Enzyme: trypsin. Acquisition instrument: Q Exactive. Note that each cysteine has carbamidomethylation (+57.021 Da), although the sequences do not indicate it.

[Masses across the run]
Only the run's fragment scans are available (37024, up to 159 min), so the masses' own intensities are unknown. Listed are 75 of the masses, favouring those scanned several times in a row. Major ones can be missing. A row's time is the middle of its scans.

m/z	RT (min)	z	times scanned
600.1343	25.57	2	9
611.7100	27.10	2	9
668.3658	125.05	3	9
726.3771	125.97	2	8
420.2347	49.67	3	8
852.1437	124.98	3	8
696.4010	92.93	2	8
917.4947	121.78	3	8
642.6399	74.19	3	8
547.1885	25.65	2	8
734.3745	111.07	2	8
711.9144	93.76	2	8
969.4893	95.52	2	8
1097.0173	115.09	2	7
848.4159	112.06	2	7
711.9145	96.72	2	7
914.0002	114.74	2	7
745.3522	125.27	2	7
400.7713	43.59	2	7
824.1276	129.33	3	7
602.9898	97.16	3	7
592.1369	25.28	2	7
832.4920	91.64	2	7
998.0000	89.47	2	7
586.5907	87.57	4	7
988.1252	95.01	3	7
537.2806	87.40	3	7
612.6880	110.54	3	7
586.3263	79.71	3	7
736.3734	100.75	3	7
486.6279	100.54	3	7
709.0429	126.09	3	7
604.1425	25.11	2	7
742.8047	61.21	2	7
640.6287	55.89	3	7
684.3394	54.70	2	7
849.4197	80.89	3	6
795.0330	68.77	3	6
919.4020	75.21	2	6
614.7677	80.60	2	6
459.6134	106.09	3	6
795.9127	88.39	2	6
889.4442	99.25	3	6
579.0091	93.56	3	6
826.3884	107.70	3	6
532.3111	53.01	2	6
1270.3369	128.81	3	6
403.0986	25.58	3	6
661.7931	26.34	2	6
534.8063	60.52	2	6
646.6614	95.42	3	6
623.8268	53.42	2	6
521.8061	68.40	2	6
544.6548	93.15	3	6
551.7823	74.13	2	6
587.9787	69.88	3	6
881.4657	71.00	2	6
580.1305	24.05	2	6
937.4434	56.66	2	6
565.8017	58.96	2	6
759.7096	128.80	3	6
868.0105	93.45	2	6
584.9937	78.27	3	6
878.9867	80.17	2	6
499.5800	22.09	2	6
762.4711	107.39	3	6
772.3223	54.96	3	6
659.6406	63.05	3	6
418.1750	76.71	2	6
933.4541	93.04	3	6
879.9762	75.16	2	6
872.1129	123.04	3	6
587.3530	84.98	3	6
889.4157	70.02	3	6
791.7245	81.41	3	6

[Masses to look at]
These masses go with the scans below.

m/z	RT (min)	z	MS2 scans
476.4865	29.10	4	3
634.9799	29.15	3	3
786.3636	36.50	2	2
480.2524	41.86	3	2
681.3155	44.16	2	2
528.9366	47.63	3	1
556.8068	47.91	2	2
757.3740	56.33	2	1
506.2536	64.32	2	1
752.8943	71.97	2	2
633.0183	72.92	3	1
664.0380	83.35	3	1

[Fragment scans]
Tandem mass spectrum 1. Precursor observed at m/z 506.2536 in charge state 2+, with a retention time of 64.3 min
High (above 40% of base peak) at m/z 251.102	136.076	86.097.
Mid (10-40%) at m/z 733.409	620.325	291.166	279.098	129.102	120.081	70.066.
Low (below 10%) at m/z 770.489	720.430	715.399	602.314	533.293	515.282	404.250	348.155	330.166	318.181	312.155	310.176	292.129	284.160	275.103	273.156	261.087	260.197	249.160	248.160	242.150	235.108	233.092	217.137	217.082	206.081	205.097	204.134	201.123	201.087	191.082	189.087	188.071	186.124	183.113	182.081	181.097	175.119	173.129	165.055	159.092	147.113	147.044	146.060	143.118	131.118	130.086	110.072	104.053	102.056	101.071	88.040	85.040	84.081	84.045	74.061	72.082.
Fragment assignments: 147.113 is y1 +K, 204.134 is y2 +G, 291.166 is y3 +S, 404.250 is y4 +L, 533.293 is y5 +E, 620.325 is y6 +S, 733.409 is y7 +L, 279.098 is b2 +DY, 129.102 is y1-H2O, 130.086 is y1-NH3, 186.124 is y2-H2O, 273.156 is y3-H2O, 515.282 is y5-H2O, 602.314 is y6-H2O, 715.399 is y7-H2O, 261.087 is b2-H2O, 88.040 is a1, 251.102 is a2, 173.129 is int LS-CO, 183.113 is int LS-H2O, 189.087 is int SE-CO, 201.123 is int LS, 217.082 is int SE, 312.155 is int LSE-H2O, 330.166 is int LSE, 84.045 is immonium E-H2O, 84.081 is immonium K-NH3, 86.097 is immonium L/I, 102.056 is immonium E, 136.076 is immonium Y
Call: DYLSELSGK (very strong)

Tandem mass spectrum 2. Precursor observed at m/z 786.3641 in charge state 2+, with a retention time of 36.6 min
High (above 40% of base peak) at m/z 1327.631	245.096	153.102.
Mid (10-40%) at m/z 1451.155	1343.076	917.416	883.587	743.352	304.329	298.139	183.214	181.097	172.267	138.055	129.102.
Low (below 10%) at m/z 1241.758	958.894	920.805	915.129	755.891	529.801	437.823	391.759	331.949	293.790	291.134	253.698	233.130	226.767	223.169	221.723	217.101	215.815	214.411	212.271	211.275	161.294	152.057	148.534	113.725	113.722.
Fragment assignments: 743.352 is y6, 917.416 is y8 +SS, 1327.631 is y12, 245.096 is b2 +PM(ox), 129.102 is y1-H2O, 181.097 is b2-CH4SO, 217.101 is a2, 298.139 is int PAE
Call: PM(ox)PAELSSPQCNPK (weak); P(ox)MPAELSSPQCNPK (very weak)
Positional isomers that this scan does not fully resolve.

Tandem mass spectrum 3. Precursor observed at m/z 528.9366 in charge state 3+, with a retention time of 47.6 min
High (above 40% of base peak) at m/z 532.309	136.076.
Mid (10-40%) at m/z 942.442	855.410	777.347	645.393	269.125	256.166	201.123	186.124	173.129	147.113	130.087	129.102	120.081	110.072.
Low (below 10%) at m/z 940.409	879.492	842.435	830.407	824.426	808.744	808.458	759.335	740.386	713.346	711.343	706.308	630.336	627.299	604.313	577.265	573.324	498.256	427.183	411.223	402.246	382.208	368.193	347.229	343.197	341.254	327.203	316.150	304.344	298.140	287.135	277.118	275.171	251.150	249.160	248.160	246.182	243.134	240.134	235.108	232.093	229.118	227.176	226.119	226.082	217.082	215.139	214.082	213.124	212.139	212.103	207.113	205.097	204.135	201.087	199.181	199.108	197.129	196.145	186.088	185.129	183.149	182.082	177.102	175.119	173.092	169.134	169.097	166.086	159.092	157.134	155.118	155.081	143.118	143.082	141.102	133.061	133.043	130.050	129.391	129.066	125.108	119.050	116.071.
Fragment assignments: 147.113 is y1 +K, 246.182 is y2 +V, 347.229 is y3 +T, 532.309 is y5 +GQ, 645.393 is y6 +L, 808.458 is y7 +Y, 879.492 is y8 +A, 577.265 is b5, 706.308 is b6 +E, 777.347 is b7 +A, 940.409 is b8 +Y, 129.102 is y1-H2O, 130.087 is y1-NH3, 212.139 is b2-CH4SO, 713.346 is b7-CH4SO, 759.335 is b7-H2O, 269.125 is int GQT-H2O, 287.135 is int GQT, 136.076 is immonium Y
Call: M(ox)KETAEAYLGQTVK (very strong)

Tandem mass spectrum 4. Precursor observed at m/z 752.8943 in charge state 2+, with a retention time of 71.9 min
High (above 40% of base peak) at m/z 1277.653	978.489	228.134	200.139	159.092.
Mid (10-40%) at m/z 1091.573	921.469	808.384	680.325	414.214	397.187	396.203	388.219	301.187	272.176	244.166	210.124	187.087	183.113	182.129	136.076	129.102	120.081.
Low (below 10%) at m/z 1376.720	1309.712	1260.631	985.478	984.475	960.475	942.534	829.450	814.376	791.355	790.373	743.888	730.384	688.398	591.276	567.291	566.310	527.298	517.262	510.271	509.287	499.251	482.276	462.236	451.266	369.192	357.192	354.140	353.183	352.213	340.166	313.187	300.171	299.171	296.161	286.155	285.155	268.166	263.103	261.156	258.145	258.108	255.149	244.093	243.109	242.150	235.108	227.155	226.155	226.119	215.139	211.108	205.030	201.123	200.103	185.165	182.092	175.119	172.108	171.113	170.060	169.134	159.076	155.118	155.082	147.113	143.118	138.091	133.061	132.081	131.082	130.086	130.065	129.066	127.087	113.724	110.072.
Fragment assignments: 147.113 is y1 +K, 244.166 is y2 +P, 301.187 is y3 +G, 388.219 is y4 +S, 517.262 is y5 +E, 680.325 is y6 +Y, 808.384 is y7 +Q, 921.469 is y8 +L, 978.489 is y9 +G, 1091.573 is y10 +I, 1277.653 is y11 +W, 1376.720 is y12 +V, 228.134 is b2 +QV, 414.214 is b3 +W, 527.298 is b4 +I, 129.102 is y1-H2O, 130.086 is y1-NH3, 226.155 is y2-H2O, 499.251 is y5-H2O, 790.373 is y7-H2O, 791.355 is y7-NH3, 960.475 is y9-H2O, 1260.631 is y11-NH3, 210.124 is b2-H2O, 211.108 is b2-NH3, 396.203 is b3-H2O, 397.187 is b3-NH3, 509.287 is b4-H2O, 510.271 is b4-NH3, 566.310 is b5-H2O, 567.291 is b5-NH3, 200.139 is a2, 743.888 is prec-H2O 2+, 127.087 is int GP-CO, 143.118 is int IG-CO, 155.082 is int GP, 171.113 is int IG, 242.150 is int LQ, 272.176 is int WI-CO, 286.155 is int VW, 299.171 is int GLQ, 300.171 is int WI, 357.192 is int WIG, 462.236 is int GLQY, 136.076 is immonium Y, 159.092 is immonium W
Call: QVWIGLQYESGPK (very strong)

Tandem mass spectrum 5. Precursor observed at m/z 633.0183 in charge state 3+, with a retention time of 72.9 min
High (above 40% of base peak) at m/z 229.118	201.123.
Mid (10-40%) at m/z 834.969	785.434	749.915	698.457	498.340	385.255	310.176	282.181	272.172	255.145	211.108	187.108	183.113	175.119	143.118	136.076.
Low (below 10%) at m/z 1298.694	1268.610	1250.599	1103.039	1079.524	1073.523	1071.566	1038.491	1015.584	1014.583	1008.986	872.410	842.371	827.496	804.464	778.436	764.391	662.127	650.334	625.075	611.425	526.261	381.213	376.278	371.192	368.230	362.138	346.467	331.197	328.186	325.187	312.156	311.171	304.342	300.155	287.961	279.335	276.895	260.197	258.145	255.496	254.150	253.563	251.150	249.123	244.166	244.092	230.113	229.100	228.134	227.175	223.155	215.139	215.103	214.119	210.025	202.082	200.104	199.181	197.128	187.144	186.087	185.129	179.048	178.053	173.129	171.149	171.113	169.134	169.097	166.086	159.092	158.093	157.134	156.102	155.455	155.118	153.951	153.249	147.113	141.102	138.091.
Fragment assignments: 175.119 is y1 +R, 272.172 is y2 +P, 385.255 is y3 +L, 498.340 is y4 +I, 611.425 is y5 +I, 698.457 is y6 +S, 827.496 is y7 +E, 1071.566 is y9 +DE, 749.915 is y13 2+, 785.434 is y14 2+ +A, 834.969 is y15 2+ +V, 229.118 is b2 +EV, 328.186 is b3 +V, 158.093 is y1-NH3, 255.145 is y2-NH3, 368.230 is y3-NH3, 211.108 is b2-H2O, 310.176 is b3-H2O, 381.213 is b4-H2O, 1268.610 is b12-H2O, 201.123 is a2, 143.118 is int VA-CO, 171.113 is int VA, 187.144 is int TI-CO, 197.128 is int TI-H2O, 199.181 is int II-CO, 215.139 is int TI, 227.175 is int II, 228.134 is int VAG, 230.113 is int AGT
Call: EVVAGTIRDEESIILPR (very strong)

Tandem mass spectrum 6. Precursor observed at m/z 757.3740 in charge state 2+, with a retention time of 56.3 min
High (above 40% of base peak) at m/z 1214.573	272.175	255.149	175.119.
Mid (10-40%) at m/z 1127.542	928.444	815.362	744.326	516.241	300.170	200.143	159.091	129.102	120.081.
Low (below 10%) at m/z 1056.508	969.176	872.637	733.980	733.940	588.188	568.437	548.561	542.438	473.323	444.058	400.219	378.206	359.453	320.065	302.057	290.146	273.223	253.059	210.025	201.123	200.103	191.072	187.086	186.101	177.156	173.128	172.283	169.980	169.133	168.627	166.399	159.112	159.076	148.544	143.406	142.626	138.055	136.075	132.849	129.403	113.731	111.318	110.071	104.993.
Fragment assignments: 175.119 is y1 +R, 290.146 is y2 +D, 516.241 is y4 +PE, 744.326 is y6 +NN, 815.362 is y7 +A, 928.444 is y8 +I, 1056.508 is y9 +Q, 1127.542 is y10 +A, 1214.573 is y11 +S, 300.170 is b2 +WI, 272.175 is a2, 159.076 is int SA, 173.128 is int IS-CO, 200.103 is int AQ, 201.123 is int IS, 400.219 is int ISAQ, 159.091 is immonium W
Call: WISAQIANNPEDR (very strong)

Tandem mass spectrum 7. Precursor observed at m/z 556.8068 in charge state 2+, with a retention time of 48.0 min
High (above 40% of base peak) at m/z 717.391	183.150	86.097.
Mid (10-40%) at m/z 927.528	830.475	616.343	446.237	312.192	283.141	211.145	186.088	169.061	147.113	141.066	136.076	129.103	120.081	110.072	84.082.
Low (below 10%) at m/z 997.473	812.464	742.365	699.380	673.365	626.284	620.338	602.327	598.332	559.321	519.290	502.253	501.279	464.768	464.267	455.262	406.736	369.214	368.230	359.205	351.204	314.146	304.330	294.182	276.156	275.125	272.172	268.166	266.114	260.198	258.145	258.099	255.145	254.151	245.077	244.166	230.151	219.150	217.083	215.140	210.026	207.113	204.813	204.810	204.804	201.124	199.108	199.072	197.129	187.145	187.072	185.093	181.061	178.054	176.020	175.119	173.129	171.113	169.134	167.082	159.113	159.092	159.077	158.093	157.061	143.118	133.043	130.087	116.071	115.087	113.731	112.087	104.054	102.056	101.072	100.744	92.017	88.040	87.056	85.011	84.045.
Fragment assignments: 116.071 is y1 +P, 272.172 is y2 +R, 359.205 is y3 +S, 446.237 is y4 +S, 559.321 is y5 +I, 616.343 is y6 +G, 717.391 is y7 +T, 830.475 is y8 +I, 927.528 is y9 +P, 464.267 is y9 2+, 186.088 is b2 +AN, 283.141 is b3 +P, 598.332 is y6-H2O, 699.380 is y7-H2O, 812.464 is y8-H2O, 406.736 is y8-H2O 2+, 455.262 is y9-H2O 2+, 169.061 is b2-NH3, 266.114 is b3-NH3, 158.093 is a2, 255.145 is a3, 141.066 is int TG-H2O, 143.118 is int GI-CO, 159.077 is int TG, 171.113 is int GI, 173.129 is int IS-CO, 183.150 is int PI-CO, 187.145 is int IT-CO, 197.129 is int IT-H2O, 201.124 is int IS, 211.145 is int PI, 215.140 is int IT, 258.145 is int GIS, 294.182 is int PIT-H2O, 312.192 is int PIT, 369.214 is int PITG, 86.097 is immonium L/I, 87.056 is immonium N, 112.087 is immonium R-NH3
Call: ANPITGISSRP (very strong)

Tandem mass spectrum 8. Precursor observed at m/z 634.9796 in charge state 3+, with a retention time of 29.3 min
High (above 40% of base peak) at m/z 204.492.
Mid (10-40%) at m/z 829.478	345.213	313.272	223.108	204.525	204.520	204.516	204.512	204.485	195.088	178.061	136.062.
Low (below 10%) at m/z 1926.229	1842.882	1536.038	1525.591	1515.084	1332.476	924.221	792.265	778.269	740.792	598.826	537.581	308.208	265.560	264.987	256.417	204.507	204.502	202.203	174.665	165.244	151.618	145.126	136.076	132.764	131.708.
Fragment assignments: 345.213 is y3 +PTK, 829.478 is y7, 195.088 is b2 +GH
Call: GHSASASM(ox)ETVEQVKPTK (weak)

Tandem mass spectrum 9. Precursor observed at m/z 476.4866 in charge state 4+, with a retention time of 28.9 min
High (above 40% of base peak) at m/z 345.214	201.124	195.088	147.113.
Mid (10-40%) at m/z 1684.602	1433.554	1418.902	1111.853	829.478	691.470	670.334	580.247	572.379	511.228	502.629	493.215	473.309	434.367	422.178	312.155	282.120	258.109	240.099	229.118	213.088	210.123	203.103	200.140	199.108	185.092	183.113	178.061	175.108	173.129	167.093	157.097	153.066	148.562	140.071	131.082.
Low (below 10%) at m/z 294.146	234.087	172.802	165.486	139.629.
Fragment assignments: 147.113 is y1 +K, 345.214 is y3 +PT, 473.309 is y4 +K, 572.379 is y5 +V, 829.478 is y7 +EQ, 195.088 is b2 +GH, 282.120 is b3 +S, 511.228 is b6 +ASA, 422.178 is b5-H2O, 493.215 is b6-H2O, 580.247 is b7-H2O, 167.093 is a2, 173.129 is int TV-CO, 183.113 is int TV-H2O, 199.108 is int PT, 201.124 is int TV, 229.118 is int VE, 240.099 is int EQ-H2O, 258.109 is int EQ
Call: GHSASASM(ox)ETVEQVKPTK (strong)

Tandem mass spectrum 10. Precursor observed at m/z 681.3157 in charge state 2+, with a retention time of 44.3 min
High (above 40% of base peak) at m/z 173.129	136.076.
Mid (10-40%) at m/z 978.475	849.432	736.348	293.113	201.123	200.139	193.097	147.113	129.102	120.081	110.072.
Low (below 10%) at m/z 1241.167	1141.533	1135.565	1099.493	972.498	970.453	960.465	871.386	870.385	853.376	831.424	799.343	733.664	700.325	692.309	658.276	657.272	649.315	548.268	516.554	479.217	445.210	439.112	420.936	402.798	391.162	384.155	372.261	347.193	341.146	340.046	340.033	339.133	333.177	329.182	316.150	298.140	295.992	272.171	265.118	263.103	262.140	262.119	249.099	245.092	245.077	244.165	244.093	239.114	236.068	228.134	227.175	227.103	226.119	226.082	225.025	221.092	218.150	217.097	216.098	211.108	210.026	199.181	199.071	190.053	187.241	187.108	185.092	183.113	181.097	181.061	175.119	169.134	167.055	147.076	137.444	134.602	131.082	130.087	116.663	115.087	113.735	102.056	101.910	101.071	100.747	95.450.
Fragment assignments: 147.113 is y1 +K, 333.177 is y3 +GE, 548.268 is y5 +SQ, 649.315 is y6 +T, 736.348 is y7 +S, 849.432 is y8 +I, 978.475 is y9 +E, 1141.533 is y10 +Y, 221.092 is b2 +GY, 384.155 is b3 +Y, 129.102 is y1-H2O, 130.087 is y1-NH3, 316.150 is y3-NH3, 831.424 is y8-H2O, 960.465 is y9-H2O, 193.097 is a2, 101.071 is immonium Q, 102.056 is immonium E, 136.076 is immonium Y
Call: GYYEISTSQGEK (very strong)

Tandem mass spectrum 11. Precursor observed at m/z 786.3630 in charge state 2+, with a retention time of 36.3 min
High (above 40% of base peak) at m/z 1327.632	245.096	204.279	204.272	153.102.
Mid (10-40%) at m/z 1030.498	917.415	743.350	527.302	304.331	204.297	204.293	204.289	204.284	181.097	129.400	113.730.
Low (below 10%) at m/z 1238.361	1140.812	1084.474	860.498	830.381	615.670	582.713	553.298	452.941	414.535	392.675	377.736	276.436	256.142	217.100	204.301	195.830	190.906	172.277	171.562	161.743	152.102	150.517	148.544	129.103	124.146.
Fragment assignments: 743.350 is y6, 830.381 is y7 +S, 917.415 is y8 +S, 1030.498 is y9 +L, 1327.632 is y12 +PAE, 245.096 is b2 +PM(ox), 129.103 is y1-H2O, 181.097 is b2-CH4SO, 217.100 is a2
Call: PM(ox)PAELSSPQCNPK (moderate); P(ox)MPAELSSPQCNPK (very weak)
Positional isomers that this scan does not fully resolve.

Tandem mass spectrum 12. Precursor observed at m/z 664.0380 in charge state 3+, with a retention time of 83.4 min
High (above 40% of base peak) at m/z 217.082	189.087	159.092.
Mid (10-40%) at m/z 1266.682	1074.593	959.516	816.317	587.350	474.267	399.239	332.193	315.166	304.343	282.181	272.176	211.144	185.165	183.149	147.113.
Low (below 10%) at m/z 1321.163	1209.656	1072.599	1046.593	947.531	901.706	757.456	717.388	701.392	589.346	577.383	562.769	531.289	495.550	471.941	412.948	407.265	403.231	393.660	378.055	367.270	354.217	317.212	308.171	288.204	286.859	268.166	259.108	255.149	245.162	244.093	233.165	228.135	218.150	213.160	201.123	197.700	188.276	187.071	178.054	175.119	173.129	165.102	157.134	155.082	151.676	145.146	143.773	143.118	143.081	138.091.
Fragment assignments: 147.113 is y1 +K, 218.150 is y2 +A, 332.193 is y3 +N, 403.231 is y4 +A, 474.267 is y5 +A, 587.350 is y6 +I, 757.456 is y8 +GI, 959.516 is y10 +SD, 1072.599 is y11 +L, 1209.656 is y12 +H, 1266.682 is y13 +G, 217.082 is b2 +SE, 201.123 is y2-NH3, 315.166 is y3-NH3, 717.388 is y15-NH3 2+, 189.087 is a2, 143.081 is int AA, 183.149 is int IP-CO, 211.144 is int IP, 282.181 is int PLA, 308.171 is int LGH, 589.346 is int PLALGH
Call: SEIPLALGHLSDGIIAANAK (very strong)

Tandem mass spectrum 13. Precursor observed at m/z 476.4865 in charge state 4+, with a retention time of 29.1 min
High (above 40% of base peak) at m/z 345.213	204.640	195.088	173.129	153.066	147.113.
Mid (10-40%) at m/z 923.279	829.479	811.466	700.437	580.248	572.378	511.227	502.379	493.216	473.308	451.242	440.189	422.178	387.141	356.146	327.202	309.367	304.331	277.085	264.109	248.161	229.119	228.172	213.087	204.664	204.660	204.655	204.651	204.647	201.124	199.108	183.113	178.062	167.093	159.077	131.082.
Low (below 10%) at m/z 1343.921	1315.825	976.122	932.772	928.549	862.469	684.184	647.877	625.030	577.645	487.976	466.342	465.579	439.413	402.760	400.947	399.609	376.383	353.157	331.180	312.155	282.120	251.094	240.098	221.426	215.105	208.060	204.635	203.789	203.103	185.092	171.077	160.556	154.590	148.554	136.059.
The same precursor as scan 9 and at about the same time. Recurring here: scan 9's b2, b3, b6, y1, y3, y4, y5 and y7.
Fragment assignments: 147.113 is y1 +K, 248.161 is y2 +T, 345.213 is y3 +P, 473.308 is y4 +K, 572.378 is y5 +V, 700.437 is y6 +Q, 829.479 is y7 +E, 928.549 is y8 +V, 195.088 is b2 +GH, 282.120 is b3 +S, 353.157 is b4 +A, 440.189 is b5 +S, 511.227 is b6 +A, 327.202 is y3-H2O, 811.466 is y7-H2O, 264.109 is b3-H2O, 422.178 is b5-H2O, 493.216 is b6-H2O, 580.248 is b7-H2O, 167.093 is a2
Call: GHSASASM(ox)ETVEQVKPTK (very strong)

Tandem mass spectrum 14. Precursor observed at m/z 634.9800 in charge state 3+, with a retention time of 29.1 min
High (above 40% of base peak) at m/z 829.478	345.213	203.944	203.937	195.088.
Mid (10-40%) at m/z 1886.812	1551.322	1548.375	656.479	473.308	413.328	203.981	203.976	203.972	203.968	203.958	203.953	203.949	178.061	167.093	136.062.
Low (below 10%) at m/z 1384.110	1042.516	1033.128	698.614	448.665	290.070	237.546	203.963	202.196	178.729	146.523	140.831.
Same neutral mass as scan 9, in a different charge state and at about the same time. The peaks in common include scan 9's b2, y3, y4 and y7.
Fragment assignments: 345.213 is y3 +PTK, 473.308 is y4 +K, 829.478 is y7 +EQV, 195.088 is b2 +GH, 167.093 is a2
Call: GHSASASM(ox)ETVEQVKPTK (weak)

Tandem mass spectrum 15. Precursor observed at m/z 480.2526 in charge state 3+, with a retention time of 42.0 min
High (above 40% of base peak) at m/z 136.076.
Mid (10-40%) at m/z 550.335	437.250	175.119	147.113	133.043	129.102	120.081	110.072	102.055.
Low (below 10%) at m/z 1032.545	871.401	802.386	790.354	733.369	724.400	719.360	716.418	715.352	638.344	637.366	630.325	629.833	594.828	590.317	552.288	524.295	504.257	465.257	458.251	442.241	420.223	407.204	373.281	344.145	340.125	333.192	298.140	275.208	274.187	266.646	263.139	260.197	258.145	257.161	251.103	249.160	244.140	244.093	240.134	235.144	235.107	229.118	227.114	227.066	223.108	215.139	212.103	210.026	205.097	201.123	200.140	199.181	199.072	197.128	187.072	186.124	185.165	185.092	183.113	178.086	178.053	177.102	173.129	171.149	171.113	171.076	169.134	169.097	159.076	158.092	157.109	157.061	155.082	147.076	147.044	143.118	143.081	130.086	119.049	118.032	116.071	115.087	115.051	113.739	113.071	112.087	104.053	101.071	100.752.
Fragment assignments: 175.119 is y1 +R, 274.187 is y2 +V, 437.250 is y3 +Y, 550.335 is y4 +L, 637.366 is y5 +S, 724.400 is y6 +S, 1032.545 is y9 +PPN, 594.828 is y10 2+ +R, 638.344 is y11 2+ +S, 251.103 is b2 +YS, 407.204 is b3 +R, 504.257 is b4 +P, 715.352 is b6 +PN, 802.386 is b7 +S, 157.109 is y1-H2O, 158.092 is y1-NH3, 257.161 is y2-NH3, 420.223 is y3-NH3, 629.833 is y11-NH3 2+, 871.401 is b8-H2O, 223.108 is a2, 173.129 is int SL-CO, 183.113 is int SL-H2O, 201.123 is int SL, 212.103 is int PN, 235.144 is int YV-CO, 244.140 is int SR, 263.139 is int YV, 465.257 is int RPPN, 112.087 is immonium R-NH3, 136.076 is immonium Y
Call: YSRPPNSSLYVR (very strong)

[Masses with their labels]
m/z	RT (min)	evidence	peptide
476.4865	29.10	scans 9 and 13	GHSASASM(ox)ETVEQVKPTK
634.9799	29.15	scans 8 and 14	GHSASASM(ox)ETVEQVKPTK (uncertain)
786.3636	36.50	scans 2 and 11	PM(ox)PAELSSPQCNPK (site uncertain)
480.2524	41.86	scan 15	YSRPPNSSLYVR
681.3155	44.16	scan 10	GYYEISTSQGEK
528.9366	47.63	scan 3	M(ox)KETAEAYLGQTVK
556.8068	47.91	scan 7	ANPITGISSRP
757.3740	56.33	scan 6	WISAQIANNPEDR
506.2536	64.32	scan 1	DYLSELSGK
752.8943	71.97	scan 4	QVWIGLQYESGPK
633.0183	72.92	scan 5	EVVAGTIRDEESIILPR
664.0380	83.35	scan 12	SEIPLALGHLSDGIIAANAK